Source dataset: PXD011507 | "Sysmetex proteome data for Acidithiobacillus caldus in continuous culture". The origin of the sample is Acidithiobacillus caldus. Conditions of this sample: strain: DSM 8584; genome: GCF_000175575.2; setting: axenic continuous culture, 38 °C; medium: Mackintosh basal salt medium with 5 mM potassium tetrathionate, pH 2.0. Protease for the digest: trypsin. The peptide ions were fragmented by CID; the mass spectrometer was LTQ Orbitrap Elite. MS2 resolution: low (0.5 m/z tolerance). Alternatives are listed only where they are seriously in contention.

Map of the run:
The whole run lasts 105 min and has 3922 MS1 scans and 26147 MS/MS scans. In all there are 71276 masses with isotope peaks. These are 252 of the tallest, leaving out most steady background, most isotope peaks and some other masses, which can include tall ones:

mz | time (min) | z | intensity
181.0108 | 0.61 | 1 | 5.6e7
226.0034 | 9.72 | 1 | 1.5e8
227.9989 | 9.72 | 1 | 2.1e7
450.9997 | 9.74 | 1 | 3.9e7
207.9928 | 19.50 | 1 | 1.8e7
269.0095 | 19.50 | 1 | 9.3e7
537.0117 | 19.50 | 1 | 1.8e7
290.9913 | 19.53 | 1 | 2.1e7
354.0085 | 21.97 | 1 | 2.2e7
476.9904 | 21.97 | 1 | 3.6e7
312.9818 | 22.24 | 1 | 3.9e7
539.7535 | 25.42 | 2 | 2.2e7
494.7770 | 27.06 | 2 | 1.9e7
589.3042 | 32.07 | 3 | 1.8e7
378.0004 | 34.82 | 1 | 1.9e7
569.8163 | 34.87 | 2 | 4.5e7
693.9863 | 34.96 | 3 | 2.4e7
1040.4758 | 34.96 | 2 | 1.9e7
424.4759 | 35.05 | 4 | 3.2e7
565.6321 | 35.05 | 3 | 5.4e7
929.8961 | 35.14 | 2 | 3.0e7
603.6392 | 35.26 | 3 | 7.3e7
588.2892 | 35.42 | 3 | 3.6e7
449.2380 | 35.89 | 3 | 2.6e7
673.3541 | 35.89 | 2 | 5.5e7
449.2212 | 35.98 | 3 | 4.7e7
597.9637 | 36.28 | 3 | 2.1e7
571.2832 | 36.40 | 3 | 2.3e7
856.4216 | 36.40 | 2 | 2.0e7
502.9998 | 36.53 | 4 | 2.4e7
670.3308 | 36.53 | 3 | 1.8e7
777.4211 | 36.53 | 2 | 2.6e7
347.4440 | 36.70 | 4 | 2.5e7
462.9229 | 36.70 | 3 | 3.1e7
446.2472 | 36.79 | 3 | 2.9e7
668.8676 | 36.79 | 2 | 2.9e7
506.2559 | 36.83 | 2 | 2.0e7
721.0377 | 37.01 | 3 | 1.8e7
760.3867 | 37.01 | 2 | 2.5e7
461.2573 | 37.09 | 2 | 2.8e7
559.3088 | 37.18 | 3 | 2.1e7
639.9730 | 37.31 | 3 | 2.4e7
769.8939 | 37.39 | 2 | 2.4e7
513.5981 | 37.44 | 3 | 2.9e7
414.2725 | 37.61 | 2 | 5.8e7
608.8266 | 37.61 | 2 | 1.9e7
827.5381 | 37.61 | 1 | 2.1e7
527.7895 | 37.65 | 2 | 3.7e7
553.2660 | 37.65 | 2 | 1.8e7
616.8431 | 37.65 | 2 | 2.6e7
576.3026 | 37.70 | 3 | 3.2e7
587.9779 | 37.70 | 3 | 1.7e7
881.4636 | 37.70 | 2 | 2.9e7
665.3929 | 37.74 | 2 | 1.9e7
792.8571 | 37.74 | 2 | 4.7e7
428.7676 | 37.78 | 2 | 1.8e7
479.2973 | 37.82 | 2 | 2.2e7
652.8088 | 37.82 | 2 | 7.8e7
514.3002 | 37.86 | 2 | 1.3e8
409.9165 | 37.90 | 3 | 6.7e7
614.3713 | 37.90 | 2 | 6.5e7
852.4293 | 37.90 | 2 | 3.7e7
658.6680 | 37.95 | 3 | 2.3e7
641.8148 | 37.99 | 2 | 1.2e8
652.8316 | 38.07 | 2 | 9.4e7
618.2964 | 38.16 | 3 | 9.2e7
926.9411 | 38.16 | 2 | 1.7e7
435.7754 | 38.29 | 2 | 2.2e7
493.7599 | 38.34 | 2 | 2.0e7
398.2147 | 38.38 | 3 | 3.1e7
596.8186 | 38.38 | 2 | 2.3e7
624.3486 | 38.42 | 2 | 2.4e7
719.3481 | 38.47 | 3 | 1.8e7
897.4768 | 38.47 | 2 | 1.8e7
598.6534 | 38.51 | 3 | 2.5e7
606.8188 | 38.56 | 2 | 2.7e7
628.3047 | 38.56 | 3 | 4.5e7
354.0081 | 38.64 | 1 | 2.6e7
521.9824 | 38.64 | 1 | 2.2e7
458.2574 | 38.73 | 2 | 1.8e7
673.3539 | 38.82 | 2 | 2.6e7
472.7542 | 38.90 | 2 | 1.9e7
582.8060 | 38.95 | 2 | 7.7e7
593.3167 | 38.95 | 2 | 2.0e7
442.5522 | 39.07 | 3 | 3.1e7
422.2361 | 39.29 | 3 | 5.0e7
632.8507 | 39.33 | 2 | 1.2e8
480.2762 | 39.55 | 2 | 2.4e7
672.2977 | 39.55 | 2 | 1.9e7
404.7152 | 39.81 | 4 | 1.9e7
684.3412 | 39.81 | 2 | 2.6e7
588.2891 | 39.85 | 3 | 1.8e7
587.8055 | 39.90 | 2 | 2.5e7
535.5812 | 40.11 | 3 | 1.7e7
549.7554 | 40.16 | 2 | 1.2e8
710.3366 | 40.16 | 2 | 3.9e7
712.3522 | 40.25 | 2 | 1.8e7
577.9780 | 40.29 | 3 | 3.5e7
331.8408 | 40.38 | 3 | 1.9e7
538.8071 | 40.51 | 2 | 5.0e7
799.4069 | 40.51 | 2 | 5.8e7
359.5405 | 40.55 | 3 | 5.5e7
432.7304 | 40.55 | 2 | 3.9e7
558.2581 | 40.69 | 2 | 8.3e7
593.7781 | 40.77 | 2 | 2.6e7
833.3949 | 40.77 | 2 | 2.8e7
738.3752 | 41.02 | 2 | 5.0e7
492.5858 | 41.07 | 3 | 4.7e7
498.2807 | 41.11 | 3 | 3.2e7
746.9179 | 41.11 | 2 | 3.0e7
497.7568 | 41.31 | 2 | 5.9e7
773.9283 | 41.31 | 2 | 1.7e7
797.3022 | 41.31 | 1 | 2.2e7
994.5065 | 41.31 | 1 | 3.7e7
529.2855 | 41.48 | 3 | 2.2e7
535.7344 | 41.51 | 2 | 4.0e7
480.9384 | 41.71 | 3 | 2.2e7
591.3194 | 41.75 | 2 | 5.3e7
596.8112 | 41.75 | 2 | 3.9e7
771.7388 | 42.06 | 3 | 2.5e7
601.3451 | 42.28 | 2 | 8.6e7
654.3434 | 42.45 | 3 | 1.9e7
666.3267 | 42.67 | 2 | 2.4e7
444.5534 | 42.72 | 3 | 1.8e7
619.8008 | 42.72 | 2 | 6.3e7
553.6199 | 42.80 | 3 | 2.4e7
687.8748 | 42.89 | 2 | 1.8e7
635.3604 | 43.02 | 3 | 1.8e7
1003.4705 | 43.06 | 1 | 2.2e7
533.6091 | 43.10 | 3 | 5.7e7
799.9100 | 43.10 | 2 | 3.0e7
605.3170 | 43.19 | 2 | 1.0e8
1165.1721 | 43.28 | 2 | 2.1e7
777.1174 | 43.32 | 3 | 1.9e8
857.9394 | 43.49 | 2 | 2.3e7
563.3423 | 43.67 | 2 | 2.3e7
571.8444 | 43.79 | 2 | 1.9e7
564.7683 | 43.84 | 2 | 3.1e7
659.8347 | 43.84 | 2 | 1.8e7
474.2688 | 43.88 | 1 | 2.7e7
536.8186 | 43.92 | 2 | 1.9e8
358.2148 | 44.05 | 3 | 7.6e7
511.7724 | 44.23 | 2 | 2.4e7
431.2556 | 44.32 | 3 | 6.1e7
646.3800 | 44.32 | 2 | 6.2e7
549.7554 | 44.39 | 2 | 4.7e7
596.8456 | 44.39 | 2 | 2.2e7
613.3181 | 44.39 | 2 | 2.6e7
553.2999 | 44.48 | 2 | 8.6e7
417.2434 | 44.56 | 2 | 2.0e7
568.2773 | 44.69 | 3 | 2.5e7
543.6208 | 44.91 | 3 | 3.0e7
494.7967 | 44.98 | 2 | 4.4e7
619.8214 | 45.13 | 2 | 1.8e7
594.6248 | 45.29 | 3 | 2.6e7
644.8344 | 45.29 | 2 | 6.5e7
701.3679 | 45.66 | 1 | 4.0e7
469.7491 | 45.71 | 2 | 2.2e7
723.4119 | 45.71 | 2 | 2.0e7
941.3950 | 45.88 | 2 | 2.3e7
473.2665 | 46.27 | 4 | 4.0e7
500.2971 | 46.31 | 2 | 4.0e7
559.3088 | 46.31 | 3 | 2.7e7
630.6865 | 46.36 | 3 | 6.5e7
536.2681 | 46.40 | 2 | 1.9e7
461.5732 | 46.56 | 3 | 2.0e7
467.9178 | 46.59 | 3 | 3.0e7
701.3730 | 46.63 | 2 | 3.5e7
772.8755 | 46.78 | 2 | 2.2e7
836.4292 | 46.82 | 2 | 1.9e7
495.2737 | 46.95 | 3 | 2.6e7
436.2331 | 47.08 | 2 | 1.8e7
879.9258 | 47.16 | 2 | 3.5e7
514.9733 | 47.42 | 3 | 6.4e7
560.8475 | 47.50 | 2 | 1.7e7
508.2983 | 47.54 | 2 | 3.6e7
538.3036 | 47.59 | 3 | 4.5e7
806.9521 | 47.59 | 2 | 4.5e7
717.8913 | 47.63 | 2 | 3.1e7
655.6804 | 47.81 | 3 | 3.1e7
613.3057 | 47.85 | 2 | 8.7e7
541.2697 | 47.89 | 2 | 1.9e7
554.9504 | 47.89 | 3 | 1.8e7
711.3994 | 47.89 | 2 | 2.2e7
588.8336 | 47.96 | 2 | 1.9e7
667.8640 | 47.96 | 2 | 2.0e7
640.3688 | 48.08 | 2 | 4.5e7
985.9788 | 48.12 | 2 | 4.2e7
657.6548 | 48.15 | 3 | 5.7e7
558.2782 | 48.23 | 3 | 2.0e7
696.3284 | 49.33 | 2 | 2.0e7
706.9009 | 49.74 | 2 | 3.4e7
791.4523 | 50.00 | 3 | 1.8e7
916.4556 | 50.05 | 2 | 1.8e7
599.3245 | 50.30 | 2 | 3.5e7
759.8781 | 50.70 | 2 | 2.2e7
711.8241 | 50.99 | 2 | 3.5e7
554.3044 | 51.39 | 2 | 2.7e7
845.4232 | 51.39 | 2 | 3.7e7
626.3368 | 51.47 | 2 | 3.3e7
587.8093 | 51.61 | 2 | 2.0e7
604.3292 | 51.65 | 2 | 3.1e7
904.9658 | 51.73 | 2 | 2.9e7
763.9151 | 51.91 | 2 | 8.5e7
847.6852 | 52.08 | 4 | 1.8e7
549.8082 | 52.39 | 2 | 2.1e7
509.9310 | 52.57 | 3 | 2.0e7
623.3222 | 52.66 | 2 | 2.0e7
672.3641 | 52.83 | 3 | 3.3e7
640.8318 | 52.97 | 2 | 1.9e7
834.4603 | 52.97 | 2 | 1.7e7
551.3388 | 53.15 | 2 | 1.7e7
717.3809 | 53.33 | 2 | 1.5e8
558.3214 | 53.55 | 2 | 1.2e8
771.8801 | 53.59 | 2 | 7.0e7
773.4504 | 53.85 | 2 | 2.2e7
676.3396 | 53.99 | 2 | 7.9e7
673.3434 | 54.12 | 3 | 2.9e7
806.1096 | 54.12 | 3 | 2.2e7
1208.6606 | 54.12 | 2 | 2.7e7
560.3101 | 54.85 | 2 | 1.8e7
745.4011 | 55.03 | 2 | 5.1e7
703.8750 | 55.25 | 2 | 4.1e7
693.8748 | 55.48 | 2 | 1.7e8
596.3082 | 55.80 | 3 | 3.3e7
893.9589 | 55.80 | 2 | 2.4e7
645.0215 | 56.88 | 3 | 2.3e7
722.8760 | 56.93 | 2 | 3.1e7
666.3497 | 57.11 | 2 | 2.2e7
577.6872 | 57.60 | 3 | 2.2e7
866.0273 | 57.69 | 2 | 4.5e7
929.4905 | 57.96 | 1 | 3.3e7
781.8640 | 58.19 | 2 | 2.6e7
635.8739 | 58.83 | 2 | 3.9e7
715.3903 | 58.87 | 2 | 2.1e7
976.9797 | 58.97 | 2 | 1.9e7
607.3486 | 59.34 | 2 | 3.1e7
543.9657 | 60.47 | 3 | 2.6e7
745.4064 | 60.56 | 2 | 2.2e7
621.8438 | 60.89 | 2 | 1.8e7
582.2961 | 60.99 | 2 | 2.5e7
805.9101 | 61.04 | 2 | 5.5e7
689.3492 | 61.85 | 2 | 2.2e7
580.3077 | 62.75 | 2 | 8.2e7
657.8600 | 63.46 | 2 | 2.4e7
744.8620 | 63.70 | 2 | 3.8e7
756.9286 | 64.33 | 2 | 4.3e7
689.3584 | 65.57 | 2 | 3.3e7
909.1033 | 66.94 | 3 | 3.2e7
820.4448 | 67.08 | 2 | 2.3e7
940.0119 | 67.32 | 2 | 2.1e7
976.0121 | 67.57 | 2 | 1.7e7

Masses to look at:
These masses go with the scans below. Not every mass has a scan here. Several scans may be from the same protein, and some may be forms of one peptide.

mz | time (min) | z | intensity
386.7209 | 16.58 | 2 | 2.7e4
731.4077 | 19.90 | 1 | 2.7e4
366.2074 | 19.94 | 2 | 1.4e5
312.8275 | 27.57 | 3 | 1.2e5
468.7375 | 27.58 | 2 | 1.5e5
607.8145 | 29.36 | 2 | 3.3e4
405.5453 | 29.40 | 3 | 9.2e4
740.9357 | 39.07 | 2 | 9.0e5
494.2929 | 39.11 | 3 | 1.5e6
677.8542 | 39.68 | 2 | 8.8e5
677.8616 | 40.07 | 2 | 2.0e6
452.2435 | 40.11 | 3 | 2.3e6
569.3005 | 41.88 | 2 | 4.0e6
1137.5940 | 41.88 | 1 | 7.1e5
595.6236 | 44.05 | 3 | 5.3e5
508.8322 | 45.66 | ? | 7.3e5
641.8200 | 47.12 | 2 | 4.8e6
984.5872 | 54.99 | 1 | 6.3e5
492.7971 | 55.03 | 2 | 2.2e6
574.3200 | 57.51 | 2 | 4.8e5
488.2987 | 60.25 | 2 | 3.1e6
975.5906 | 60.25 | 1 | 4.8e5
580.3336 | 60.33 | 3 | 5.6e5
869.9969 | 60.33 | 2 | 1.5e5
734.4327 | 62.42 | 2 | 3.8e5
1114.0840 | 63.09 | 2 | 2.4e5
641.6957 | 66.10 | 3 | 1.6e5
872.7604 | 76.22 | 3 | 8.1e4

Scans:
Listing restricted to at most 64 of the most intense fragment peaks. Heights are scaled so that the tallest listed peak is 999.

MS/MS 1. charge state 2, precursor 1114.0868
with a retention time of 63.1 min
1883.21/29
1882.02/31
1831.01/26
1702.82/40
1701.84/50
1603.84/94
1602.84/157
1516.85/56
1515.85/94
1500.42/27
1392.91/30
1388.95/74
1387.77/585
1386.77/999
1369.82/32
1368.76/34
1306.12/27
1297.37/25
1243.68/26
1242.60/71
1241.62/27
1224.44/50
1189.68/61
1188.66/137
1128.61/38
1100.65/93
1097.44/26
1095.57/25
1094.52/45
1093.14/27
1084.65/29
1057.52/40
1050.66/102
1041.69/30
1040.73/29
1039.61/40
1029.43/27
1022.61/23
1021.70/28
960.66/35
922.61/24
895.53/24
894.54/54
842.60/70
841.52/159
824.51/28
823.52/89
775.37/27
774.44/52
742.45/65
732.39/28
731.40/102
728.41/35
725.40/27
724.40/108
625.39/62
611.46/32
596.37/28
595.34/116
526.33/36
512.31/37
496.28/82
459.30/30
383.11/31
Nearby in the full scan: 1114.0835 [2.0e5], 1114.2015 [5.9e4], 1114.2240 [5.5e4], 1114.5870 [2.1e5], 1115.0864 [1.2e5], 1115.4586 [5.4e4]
Assignment: IALVEVSEPTPMSVDAELAQK
Estimated confidence: 0.99
From: Uncharacterized protein (BAE27_11015, A0A1E7YL00)
Fragment ions: y4 459.30; y7 774.44; y9 960.66; y11 1188.66; y13 1386.77; y14 1515.85; y15 1602.84; y16 1701.84; y17 1831.01; y20++ 1057.52; b5 526.33; b6 625.39; b8 841.52; b10 1039.61; b18 1882.02; y13-H2O 1368.76; b8-H2O 823.52; b10-H2O 1021.70; y7 isotope 775.37; b8 isotope 842.60; b10-H2O isotope 1022.61; b10 isotope 1040.73; y11 isotope 1189.68; y13-H2O isotope 1369.82; y13 isotope 1387.77; y14 isotope 1516.85; y15 isotope 1603.84; y16 isotope 1702.82; b18 isotope 1883.21

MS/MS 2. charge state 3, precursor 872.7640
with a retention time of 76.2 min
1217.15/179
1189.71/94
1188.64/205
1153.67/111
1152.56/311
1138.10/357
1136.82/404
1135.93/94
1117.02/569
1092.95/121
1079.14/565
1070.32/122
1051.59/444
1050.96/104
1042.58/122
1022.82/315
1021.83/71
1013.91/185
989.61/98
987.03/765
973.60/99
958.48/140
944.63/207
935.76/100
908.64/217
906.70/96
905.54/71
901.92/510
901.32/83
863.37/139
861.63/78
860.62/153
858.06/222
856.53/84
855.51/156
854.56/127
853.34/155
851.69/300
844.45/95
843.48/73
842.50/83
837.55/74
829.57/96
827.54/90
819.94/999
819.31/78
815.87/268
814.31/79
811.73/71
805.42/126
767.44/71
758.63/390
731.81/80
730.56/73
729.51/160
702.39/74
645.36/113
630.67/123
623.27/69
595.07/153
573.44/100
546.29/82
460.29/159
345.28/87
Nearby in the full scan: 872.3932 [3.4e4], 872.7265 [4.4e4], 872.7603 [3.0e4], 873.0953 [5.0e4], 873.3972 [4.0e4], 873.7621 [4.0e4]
Assignment: LAEAMEGLATDAALAPFWSPDHFR
Estimated confidence: 0.90
From: Phosphoserine phosphatase (BAE27_05675, A0A1E7YNY2)
Fragment ions: y6 758.63; y7 944.63; y9 1188.64; y9++ 595.07; y10++ 630.67; y14++ 815.87; y16++ 901.92; y17++ 958.48; y20++ 1117.02; y22+++ 811.73; b6 645.36; b7 702.39; b13++ 623.27; b19++ 973.60; y9 isotope 1189.71

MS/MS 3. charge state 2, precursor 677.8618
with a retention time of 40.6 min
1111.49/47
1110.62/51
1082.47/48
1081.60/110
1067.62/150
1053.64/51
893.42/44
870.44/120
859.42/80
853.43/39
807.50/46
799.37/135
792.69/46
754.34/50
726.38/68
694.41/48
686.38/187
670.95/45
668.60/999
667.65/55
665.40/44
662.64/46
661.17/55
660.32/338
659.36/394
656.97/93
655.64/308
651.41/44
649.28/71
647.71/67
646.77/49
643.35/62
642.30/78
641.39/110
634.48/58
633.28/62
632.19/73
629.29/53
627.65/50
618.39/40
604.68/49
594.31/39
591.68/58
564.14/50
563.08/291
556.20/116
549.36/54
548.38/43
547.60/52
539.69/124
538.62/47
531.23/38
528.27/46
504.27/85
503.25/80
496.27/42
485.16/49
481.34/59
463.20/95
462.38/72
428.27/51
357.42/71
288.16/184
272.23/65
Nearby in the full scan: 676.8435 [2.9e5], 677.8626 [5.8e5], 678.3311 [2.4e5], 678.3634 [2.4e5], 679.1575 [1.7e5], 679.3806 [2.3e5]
Assignment: YLAHALGPEDIR
Estimated confidence: 0.99
From: Enoyl-[acyl-carrier-protein] reductase [NADH] (BAE27_13270, A0A1E7YSB4)
Fragment ions: y2 288.16; y5 629.29; y6 686.38; y7 799.37; y8 870.44; y9++ 504.27; y10++ 539.69; b4 485.16; b5 556.20; b7 726.38; b10 1067.62; y8-NH3 853.43; b6-H2O 651.41; a5 528.27; a6 641.39; prec-H2O++ 668.60

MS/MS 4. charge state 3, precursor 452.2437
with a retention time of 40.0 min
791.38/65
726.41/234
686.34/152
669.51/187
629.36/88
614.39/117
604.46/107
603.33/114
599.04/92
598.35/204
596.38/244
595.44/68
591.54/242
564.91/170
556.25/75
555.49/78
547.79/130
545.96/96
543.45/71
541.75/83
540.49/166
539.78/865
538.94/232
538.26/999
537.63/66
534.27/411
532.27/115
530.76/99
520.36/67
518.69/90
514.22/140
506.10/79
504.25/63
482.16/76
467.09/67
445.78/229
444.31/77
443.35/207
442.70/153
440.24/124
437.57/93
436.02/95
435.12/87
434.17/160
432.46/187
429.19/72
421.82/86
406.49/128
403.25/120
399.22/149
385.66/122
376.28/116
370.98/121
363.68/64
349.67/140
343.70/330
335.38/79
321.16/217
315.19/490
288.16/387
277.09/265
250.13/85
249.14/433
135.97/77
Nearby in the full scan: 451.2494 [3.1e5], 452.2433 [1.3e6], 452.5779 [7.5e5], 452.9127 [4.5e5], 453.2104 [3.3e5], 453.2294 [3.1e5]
Same neutral mass as scan 3, in a different charge state. Recurring here: that scan's b7, y2, y5, y6, y9++ and y10++.
Assignment: YLAHALGPEDIR
Estimated confidence: 0.99
From: Enoyl-[acyl-carrier-protein] reductase [NADH] (BAE27_13270, A0A1E7YSB4)
Fragment ions: y2 288.16; y3 403.25; y4 532.27; y5 629.36; y5++ 315.19; y6 686.34; y6++ 343.70; y8++ 436.02; y9++ 504.25; y10++ 539.78; y11++ 596.38; b2 277.09; b7 726.41; b7++ 363.68; b10++ 534.27; y4-H2O 514.22; b5-H2O 538.26; a2 249.14

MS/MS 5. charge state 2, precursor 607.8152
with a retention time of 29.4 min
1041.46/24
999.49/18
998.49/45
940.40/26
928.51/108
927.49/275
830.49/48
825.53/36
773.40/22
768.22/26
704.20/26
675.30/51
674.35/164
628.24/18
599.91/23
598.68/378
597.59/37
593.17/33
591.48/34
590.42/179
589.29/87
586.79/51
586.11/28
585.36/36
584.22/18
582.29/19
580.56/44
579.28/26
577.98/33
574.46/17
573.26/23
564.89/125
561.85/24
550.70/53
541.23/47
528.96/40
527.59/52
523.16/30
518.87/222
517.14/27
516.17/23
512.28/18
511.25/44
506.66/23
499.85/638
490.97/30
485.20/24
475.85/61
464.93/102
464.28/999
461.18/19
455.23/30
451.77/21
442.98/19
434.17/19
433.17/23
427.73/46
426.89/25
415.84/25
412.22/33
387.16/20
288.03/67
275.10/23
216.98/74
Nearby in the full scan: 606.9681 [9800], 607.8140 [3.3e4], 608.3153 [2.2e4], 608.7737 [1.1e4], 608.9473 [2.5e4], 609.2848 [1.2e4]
Assignment: SEAPGVYVHGAK
Estimated confidence: 0.99
From: Octanoyltransferase (lipB, A0A1E7YLU3)
Fragment ions: y3 275.10; y4 412.22; y5 511.25; y6 674.35; y7 773.40; y7++ 387.16; y8 830.49; y9 927.49; y9++ 464.28; y10 998.49; y10++ 499.85; b2 216.98; b3 288.03; b6 541.23; b7 704.20; b9 940.40; b6-H2O 523.16; prec-H2O++ 598.68; y5 isotope 512.28; y6 isotope 675.30; y9 isotope 928.51; y10 isotope 999.49

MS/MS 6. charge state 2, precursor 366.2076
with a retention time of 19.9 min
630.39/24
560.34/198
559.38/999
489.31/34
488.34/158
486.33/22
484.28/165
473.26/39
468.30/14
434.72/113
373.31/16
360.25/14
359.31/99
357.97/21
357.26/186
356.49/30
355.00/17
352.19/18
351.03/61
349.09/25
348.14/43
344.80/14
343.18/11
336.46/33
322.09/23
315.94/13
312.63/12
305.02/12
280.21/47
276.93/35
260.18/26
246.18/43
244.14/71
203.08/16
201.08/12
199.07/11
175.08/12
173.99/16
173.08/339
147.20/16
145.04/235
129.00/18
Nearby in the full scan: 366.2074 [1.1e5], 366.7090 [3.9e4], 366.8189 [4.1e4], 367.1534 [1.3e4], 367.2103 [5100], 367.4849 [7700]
Assignment: TAAELAR
Estimated confidence: 0.99
From: Roadblock/LAMTOR2 domain-containing protein (BAE30_09330, A0A1E7YUF3)
Fragment ions: y2 246.18; y3 359.31; y4 488.34; y5 559.38; y5++ 280.21; y6 630.39; b2 173.08; b3 244.14; b5 486.33; a2 145.04; prec-H2O++ 357.26; y3 isotope 360.25; y4 isotope 489.31; y5 isotope 560.34

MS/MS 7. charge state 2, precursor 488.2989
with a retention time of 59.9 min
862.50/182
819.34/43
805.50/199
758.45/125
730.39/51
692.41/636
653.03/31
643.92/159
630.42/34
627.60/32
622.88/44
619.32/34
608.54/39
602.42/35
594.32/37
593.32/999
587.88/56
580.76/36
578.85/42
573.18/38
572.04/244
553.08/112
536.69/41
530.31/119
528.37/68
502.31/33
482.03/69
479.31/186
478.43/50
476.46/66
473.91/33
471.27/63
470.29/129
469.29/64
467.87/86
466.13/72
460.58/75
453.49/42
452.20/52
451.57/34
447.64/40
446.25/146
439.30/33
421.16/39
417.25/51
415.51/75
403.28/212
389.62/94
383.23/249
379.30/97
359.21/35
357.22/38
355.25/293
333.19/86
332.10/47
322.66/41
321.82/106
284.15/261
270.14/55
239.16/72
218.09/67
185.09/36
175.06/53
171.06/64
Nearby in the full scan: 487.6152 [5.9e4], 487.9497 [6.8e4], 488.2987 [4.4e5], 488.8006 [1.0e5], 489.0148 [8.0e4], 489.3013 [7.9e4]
Assignment: LGLVFLDAK
Estimated confidence: 0.99
From: Roadblock/LAMTOR2 domain-containing protein (BAE30_09330, A0A1E7YUF3)
Fragment ions: y2 218.09; y3 333.19; y4 446.25; y5 593.32; y6 692.41; y7 805.50; y7++ 403.28; y8 862.50; b2 171.06; b3 284.15; b4 383.23; b5 530.31; b7 758.45; a4 355.25; a5 502.31; prec-H2O++ 479.31; y5 isotope 594.32

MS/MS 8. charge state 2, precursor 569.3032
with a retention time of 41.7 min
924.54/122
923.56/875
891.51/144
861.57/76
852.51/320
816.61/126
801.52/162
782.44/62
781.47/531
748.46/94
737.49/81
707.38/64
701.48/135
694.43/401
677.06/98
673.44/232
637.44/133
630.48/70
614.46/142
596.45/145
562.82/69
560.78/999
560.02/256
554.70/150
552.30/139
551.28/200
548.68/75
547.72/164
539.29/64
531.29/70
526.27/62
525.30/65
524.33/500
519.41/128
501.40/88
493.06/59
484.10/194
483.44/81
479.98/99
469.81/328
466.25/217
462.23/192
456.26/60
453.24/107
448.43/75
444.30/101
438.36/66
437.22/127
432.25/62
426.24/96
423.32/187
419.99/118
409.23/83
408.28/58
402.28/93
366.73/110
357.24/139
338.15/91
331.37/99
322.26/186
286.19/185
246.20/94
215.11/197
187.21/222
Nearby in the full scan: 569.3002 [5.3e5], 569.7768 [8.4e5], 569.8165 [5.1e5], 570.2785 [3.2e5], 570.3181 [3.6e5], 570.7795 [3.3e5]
Assignment: TLAASGISDFR
Estimated confidence: 0.99
From: Enoyl-[acyl-carrier-protein] reductase [NADH] (BAE27_13270, A0A1E7YSB4)
Fragment ions: y2 322.26; y3 437.22; y4 524.33; y5 637.44; y6 694.43; y7 781.47; y8 852.51; y9 923.56; b2 215.11; b3 286.19; b4 357.24; b5 444.30; b6 501.40; b7 614.46; b8 701.48; b9 816.61; b5-H2O 426.24; b7-H2O 596.45; a2 187.21; a8 673.44; prec-H2O++ 560.78; y4 isotope 525.30; y7 isotope 782.44; y9 isotope 924.54

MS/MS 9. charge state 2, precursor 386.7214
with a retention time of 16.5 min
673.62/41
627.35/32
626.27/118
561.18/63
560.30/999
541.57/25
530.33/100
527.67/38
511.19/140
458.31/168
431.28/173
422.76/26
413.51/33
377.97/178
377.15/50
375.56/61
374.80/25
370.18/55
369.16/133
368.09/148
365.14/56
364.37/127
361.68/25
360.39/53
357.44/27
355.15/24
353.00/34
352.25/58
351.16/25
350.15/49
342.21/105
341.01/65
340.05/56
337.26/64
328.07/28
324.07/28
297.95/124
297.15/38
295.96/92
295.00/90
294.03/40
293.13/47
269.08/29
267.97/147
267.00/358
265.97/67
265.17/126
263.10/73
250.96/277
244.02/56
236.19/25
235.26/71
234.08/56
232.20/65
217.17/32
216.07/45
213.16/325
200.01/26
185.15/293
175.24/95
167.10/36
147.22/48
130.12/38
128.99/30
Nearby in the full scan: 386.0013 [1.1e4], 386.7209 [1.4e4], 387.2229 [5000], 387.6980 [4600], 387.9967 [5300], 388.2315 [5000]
Assignment: VLEAQGR
Estimated confidence: 0.99
From: Phosphoserine phosphatase (BAE27_05675, A0A1E7YNY2)
Fragment ions: y1 175.24; y2 232.20; y4 431.28; y5 560.30; b2 213.16; b3 342.21; a2 185.15; prec-H2O++ 377.97; y5 isotope 561.18

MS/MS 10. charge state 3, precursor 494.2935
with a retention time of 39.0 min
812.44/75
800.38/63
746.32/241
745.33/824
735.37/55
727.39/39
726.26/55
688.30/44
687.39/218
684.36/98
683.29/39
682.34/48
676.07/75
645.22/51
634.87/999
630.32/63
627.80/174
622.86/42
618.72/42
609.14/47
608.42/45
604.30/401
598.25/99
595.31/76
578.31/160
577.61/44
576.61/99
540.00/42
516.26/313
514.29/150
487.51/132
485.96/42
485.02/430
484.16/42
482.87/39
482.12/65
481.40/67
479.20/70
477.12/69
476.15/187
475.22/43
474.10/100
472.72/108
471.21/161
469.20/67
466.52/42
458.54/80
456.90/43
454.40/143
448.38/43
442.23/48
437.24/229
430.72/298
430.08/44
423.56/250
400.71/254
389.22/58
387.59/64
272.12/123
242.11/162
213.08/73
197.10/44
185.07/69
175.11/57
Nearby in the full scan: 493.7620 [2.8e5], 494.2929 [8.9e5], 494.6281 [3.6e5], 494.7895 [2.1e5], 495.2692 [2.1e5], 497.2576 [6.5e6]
Assignment: LVLQGEGAATPLRR
Estimated confidence: 0.90
From: Phosphoserine phosphatase (BAE27_05675, A0A1E7YNY2)
Fragment ions: y1 175.11; y10++ 514.29; y11++ 578.31; y12++ 634.87; y13++ 684.36; b2 213.08; b4 454.40; b10++ 471.21; b4-NH3 437.24; a2 185.07

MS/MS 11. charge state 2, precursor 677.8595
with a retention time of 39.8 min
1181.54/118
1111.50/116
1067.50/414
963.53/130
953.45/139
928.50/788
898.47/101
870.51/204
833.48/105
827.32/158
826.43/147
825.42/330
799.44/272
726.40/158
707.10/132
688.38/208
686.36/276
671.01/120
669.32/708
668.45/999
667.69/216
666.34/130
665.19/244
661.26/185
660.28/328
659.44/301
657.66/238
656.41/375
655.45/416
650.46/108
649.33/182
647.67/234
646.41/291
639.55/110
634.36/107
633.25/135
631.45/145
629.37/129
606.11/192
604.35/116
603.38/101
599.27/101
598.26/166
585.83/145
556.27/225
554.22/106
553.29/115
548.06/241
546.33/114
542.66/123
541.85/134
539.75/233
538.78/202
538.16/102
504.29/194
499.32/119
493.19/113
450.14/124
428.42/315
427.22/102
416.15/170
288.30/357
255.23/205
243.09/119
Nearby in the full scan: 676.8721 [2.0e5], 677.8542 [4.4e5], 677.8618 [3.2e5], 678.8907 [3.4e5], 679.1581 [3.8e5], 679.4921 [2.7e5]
The same precursor as scan 3. Shared peaks include scan 3's b10, y2, y5, y6, y7, y8, y9++ and y10++.
Assignment: YLAHALGPEDIR
Estimated confidence: 0.99
From: Enoyl-[acyl-carrier-protein] reductase [NADH] (BAE27_13270, A0A1E7YSB4)
Fragment ions: y2 288.30; y5 629.37; y6 686.36; y7 799.44; y8 870.51; y9++ 504.29; y10++ 539.75; b5 556.27; b7 726.40; b10 1067.50; prec-H2O++ 668.45

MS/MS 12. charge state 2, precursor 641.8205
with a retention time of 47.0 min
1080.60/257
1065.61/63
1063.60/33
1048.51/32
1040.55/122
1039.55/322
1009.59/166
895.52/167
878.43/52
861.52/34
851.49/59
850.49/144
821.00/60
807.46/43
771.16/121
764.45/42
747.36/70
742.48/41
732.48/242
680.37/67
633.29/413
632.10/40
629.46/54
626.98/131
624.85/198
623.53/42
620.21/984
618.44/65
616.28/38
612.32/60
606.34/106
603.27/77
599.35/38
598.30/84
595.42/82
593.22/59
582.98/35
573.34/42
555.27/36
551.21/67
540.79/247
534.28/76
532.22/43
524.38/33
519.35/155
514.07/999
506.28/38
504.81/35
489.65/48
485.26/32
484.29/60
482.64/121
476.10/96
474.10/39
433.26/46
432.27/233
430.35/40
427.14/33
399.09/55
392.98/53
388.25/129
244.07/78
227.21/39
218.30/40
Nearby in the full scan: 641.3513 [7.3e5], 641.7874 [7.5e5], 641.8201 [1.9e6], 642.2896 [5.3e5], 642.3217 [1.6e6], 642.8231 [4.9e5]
Assignment: AMANYNVMGLAK
Estimated confidence: 0.99
From: Enoyl-[acyl-carrier-protein] reductase [NADH] (BAE27_13270, A0A1E7YSB4)
Fragment ions: y2 218.30; y5 519.35; y6 618.44; y7 732.48; y8 895.52; y9 1009.59; y10 1080.60; y10++ 540.79; y11++ 606.34; b5 551.21; b7 764.45; b10 1065.61; y10-NH3 1063.60; b5-NH3 534.28; b7-NH3 747.36; b10-NH3 1048.51; b4 or y4 388.25; prec-H2O++ 633.29

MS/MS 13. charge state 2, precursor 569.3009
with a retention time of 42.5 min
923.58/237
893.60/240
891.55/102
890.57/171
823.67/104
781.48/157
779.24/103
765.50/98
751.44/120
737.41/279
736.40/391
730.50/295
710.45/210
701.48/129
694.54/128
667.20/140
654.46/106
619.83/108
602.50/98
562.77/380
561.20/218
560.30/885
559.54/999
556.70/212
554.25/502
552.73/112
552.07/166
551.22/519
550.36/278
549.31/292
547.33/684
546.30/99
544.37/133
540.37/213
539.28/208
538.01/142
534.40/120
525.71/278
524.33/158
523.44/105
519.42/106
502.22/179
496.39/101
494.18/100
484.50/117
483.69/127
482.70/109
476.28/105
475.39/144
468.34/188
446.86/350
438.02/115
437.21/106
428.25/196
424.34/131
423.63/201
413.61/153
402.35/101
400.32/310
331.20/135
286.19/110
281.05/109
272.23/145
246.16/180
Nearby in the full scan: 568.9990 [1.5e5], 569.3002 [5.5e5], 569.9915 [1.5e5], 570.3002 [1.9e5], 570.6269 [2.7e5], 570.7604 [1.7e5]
Same precursor as scan 8. Shared peaks include scan 8's b3, b8, y3, y4, y6, y7 and y9.
Assignment: TLAASGISDFR
Estimated confidence: 0.90
From: Enoyl-[acyl-carrier-protein] reductase [NADH] (BAE27_13270, A0A1E7YSB4)
Fragment ions: y3 437.21; y4 524.33; y6 694.54; y7 781.48; y9 923.58; b3 286.19; b8 701.48

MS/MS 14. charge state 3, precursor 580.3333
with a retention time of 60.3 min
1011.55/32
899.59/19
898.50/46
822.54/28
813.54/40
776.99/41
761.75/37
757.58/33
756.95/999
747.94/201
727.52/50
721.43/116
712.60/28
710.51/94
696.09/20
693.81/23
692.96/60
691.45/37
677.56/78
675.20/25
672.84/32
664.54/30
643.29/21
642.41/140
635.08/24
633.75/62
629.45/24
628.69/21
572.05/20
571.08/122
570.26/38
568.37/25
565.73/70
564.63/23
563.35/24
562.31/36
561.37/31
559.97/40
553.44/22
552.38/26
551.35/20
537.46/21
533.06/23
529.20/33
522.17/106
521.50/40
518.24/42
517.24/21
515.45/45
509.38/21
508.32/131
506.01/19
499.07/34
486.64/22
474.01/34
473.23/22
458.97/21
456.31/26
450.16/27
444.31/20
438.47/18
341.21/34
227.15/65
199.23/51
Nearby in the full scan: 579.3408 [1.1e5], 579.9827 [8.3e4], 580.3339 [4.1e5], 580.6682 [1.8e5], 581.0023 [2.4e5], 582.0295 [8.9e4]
Assignment: LLAGTPASAIDAVIRDR
Estimated confidence: 0.90
From: Phosphoserine phosphatase (BAE27_05675, A0A1E7YNY2)
Fragment ions: y12++ 642.41; y13++ 692.96; y14++ 721.43; y15++ 756.95; y16++ 813.54; b2 227.15; b5 456.31; y15-H2O++ 747.94; a2 199.23

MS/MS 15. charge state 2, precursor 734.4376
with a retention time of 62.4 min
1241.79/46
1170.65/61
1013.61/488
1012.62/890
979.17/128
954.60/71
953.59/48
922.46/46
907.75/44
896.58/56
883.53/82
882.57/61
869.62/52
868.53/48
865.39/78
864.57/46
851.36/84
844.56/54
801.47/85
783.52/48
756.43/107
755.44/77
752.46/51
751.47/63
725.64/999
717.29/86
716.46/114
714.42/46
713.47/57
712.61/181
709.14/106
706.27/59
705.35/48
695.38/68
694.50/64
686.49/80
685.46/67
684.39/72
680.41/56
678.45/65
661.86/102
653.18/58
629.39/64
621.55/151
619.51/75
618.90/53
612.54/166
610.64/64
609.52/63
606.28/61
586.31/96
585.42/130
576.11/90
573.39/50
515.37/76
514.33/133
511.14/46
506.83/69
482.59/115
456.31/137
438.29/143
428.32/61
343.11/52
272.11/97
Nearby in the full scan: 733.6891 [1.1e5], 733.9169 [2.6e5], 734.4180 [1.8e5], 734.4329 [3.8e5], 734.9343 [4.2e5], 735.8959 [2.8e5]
Compared with scan 14, this peptide measures about 271.12 Da lighter. Recurring here: that scan's b5. Moved by the same mass, divided by the ion's charge: scan 14's y12++ to 506.83 (y10++ here), y15++ to 621.55 (y13++ here).
Assignment: LLAGTPASAIDAVIR
Estimated confidence: 0.90
From: Phosphoserine phosphatase (BAE27_05675, A0A1E7YNY2)
Fragment ions: y5 573.39; y6 686.49; y8 844.56; y10 1012.62; y10++ 506.83; y12 1170.65; y13 1241.79; y13++ 621.55; b5 456.31; y13-H2O++ 612.54; b5-H2O 438.29; b7-H2O 606.28; a5 428.32; prec-H2O++ 725.64; y10 isotope 1013.61

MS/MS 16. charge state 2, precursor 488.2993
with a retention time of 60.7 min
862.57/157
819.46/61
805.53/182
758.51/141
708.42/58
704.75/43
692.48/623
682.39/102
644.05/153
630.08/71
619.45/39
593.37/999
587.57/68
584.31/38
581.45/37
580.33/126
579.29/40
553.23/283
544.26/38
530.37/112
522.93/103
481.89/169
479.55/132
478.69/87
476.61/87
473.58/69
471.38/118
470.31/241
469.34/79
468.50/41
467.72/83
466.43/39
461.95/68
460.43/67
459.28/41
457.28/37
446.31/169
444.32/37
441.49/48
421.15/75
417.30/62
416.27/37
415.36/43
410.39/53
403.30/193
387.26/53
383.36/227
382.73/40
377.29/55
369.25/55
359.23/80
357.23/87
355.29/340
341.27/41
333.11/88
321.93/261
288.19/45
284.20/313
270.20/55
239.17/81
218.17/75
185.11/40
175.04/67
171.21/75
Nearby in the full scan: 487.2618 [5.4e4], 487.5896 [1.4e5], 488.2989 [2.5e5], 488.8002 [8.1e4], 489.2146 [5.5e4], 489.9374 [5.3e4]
Same precursor as scan 7. The peaks in common include scan 7's y2, y3, y4, y5, y6, y7, y7++ and y8.
Assignment: LGLVFLDAK
Estimated confidence: 0.99
From: Roadblock/LAMTOR2 domain-containing protein (BAE30_09330, A0A1E7YUF3)
Fragment ions: y2 218.17; y3 333.11; y4 446.31; y5 593.37; y6 692.48; y7 805.53; y7++ 403.30; y8 862.57; b2 171.21; b3 284.20; b4 383.36; b5 530.37; b7 758.51; a4 355.29; prec-H2O++ 479.55

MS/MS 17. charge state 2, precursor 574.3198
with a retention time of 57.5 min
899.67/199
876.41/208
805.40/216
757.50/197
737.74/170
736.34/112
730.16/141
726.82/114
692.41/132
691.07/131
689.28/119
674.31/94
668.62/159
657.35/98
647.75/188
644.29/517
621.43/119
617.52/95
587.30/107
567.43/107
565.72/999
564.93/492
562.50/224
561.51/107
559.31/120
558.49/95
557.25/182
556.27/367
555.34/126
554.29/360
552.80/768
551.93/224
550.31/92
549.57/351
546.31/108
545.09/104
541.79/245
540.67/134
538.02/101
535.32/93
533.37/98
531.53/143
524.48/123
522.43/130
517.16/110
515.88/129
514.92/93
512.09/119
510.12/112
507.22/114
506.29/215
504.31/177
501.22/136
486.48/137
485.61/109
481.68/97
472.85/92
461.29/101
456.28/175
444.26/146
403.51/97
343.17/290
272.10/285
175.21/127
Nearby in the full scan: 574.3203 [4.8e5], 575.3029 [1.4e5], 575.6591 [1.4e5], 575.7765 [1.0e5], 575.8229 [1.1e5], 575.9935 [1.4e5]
Assignment: TFAALGMIAPR
Estimated confidence: 0.99
From: Glycoside-hydrolase family GH114 TIM-barrel domain-containing protein (BAE27_14920, A0A1E7YS07)
Fragment ions: y1 175.21; y2 272.10; y3 343.17; y4 456.28; y5 587.30; y6 644.29; y7 757.50; b5 504.31; b7 692.41; b8 805.40; b9 876.41; b7-H2O 674.31; prec-H2O++ 565.72

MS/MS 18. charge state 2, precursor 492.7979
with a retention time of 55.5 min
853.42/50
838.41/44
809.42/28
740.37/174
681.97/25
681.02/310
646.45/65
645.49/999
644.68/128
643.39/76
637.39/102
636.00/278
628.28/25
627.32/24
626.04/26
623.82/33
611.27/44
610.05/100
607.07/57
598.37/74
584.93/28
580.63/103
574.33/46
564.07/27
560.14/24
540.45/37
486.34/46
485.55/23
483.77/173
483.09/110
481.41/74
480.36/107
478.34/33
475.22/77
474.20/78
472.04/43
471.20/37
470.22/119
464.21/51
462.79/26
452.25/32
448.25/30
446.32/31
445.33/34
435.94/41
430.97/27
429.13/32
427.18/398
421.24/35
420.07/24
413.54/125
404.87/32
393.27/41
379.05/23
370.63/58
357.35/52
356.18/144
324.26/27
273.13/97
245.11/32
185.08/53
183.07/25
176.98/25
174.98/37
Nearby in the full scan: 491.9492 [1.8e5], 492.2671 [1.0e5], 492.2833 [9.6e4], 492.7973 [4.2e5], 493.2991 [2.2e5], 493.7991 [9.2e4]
Assignment: RAAAGIAELL
Estimated confidence: 0.98
From: Roadblock/LAMTOR2 domain-containing protein (BAE30_09330, A0A1E7YUF3)
Fragment ions: y2 245.11; y4 445.33; b5 427.18; b8 740.37; b9 853.42; y3-H2O 356.18; prec-H2O++ 483.77

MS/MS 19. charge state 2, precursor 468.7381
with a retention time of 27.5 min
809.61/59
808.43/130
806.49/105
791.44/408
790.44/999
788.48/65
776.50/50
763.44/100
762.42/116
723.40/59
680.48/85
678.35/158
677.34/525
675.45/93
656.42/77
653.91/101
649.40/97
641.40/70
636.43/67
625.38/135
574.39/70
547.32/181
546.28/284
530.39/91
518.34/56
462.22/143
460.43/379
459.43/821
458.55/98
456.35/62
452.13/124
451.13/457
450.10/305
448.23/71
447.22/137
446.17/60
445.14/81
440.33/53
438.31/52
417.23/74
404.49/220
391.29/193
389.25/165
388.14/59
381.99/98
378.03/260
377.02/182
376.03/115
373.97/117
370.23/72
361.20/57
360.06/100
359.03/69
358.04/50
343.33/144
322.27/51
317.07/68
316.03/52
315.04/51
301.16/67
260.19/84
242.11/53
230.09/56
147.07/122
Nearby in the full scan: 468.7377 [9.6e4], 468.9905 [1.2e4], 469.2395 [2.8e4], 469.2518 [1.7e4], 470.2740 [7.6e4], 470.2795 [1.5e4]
Assignment: MREEMLK
Estimated confidence: 0.99
From: Roadblock/LAMTOR2 domain-containing protein (BAE30_09330, A0A1E7YUF3)
Fragment ions: y1 147.07; y3 391.29; y5 649.40; b3 417.23; b4 546.28; b5 677.34; b6 790.44; y6-NH3 788.48; a3 389.25; a4 518.34; a6 762.42; a2 or y2 260.19; prec-H2O++ 459.43; b5 isotope 678.35; b6 isotope 791.44

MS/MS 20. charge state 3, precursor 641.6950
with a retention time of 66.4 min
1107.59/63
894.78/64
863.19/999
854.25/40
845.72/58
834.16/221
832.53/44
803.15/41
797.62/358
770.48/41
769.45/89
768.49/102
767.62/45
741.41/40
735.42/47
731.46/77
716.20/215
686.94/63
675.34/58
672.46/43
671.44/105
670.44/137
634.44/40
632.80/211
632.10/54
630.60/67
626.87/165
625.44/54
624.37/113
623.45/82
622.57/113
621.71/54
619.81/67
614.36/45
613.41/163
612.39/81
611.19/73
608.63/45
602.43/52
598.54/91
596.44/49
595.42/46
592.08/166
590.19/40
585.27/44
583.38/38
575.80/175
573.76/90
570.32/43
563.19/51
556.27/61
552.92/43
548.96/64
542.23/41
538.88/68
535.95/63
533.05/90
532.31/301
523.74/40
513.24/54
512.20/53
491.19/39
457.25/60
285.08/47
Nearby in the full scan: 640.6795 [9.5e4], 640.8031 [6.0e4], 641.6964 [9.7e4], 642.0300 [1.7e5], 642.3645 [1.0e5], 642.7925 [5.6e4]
Assignment: no peptide assigned

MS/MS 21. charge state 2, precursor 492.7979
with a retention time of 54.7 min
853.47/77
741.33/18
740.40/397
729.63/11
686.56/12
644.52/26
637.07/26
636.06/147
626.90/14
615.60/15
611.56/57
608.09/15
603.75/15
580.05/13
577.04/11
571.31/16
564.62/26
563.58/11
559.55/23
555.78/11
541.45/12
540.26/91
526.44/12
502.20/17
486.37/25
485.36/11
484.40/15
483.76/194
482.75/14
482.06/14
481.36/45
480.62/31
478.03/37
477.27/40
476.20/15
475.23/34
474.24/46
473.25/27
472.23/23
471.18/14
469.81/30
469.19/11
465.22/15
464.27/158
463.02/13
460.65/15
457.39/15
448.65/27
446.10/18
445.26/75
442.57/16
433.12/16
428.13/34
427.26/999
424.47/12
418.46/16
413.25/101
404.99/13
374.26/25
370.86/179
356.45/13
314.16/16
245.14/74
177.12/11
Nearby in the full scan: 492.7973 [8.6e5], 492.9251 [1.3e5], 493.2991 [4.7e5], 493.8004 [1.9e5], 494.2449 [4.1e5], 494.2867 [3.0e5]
The same precursor as scan 18. Shared peaks include that scan's b5, b8, b9, y2 and y4.
Assignment: RAAAGIAELL
Estimated confidence: 0.99
From: Roadblock/LAMTOR2 domain-containing protein (BAE30_09330, A0A1E7YUF3)
Fragment ions: y2 245.14; y3 374.26; y4 445.26; b5 427.26; b6 540.26; b8 740.40; b8++ 370.86; b9 853.47; prec-H2O++ 483.76; b5 isotope 428.13; y4 isotope 446.10; b6 isotope 541.45; b8 isotope 741.33

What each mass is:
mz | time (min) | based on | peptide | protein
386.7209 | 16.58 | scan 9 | VLEAQGR | Phosphoserine phosphatase (A0A1E7YNY2)
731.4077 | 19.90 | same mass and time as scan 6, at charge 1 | TAAELAR | Roadblock/LAMTOR2 domain-containing protein (A0A1E7YUF3)
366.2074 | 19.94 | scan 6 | TAAELAR | Roadblock/LAMTOR2 domain-containing protein (A0A1E7YUF3)
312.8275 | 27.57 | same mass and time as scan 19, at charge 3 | MREEMLK | Roadblock/LAMTOR2 domain-containing protein (A0A1E7YUF3)
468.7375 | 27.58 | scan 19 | MREEMLK | Roadblock/LAMTOR2 domain-containing protein (A0A1E7YUF3)
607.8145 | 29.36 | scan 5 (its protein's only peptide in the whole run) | SEAPGVYVHGAK | lipB (rests on one peptide)
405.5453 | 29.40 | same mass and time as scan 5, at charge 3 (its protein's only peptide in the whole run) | SEAPGVYVHGAK | lipB (rests on one peptide)
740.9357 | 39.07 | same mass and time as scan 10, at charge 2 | LVLQGEGAATPLRR | Phosphoserine phosphatase (A0A1E7YNY2)
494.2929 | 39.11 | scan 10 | LVLQGEGAATPLRR | Phosphoserine phosphatase (A0A1E7YNY2)
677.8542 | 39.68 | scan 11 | YLAHALGPEDIR | Enoyl-[acyl-carrier-protein] reductase [NADH] (A0A1E7YSB4)
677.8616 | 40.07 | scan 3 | YLAHALGPEDIR | Enoyl-[acyl-carrier-protein] reductase [NADH] (A0A1E7YSB4)
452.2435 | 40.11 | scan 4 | YLAHALGPEDIR | Enoyl-[acyl-carrier-protein] reductase [NADH] (A0A1E7YSB4)
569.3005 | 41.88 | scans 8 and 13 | TLAASGISDFR | Enoyl-[acyl-carrier-protein] reductase [NADH] (A0A1E7YSB4)
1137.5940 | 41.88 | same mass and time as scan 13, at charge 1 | TLAASGISDFR | Enoyl-[acyl-carrier-protein] reductase [NADH] (A0A1E7YSB4)
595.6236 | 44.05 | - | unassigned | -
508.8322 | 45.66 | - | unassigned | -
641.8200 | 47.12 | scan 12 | AMANYNVMGLAK | Enoyl-[acyl-carrier-protein] reductase [NADH] (A0A1E7YSB4)
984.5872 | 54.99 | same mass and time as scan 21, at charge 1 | RAAAGIAELL | Roadblock/LAMTOR2 domain-containing protein (A0A1E7YUF3)
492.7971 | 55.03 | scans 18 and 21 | RAAAGIAELL | Roadblock/LAMTOR2 domain-containing protein (A0A1E7YUF3)
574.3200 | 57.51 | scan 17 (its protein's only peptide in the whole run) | TFAALGMIAPR | Glycoside-hydrolase family GH114 TIM-barrel domain-containing protein (A0A1E7YS07) (rests on one peptide)
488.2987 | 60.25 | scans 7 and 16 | LGLVFLDAK | Roadblock/LAMTOR2 domain-containing protein (A0A1E7YUF3)
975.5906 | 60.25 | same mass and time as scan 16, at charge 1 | LGLVFLDAK | Roadblock/LAMTOR2 domain-containing protein (A0A1E7YUF3)
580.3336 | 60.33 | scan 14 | LLAGTPASAIDAVIRDR | Phosphoserine phosphatase (A0A1E7YNY2)
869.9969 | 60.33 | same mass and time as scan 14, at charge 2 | LLAGTPASAIDAVIRDR | Phosphoserine phosphatase (A0A1E7YNY2)
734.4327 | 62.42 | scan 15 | LLAGTPASAIDAVIR | Phosphoserine phosphatase (A0A1E7YNY2)
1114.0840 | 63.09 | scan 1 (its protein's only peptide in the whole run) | IALVEVSEPTPMSVDAELAQK | Uncharacterized protein (A0A1E7YL00) (rests on one peptide)
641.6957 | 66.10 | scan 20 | unassigned | -
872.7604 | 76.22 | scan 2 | LAEAMEGLATDAALAPFWSPDHFR | Phosphoserine phosphatase (A0A1E7YNY2)

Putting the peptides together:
- Scans 2, 9, 10, 14 and 15: 5 peptides of Phosphoserine phosphatase (BAE27_05675, A0A1E7YNY2). These scans cover residues 85-98, 113-119, 139-162 and 215-231 of its 369 residues.
- Scans 3, 4, 8, 11, 12 and 13: 3 peptides of Enoyl-[acyl-carrier-protein] reductase [NADH] (BAE27_13270, A0A1E7YSB4). These scans cover residues 153-164, 173-184 and 195-205 of its 257 residues.
- Scans 6, 7, 16, 18, 19 and 21: 4 peptides of Roadblock/LAMTOR2 domain-containing protein (BAE30_09330, A0A1E7YUF3). These scans cover residues 1-7, 60-66 and 102-120 of its 120 residues.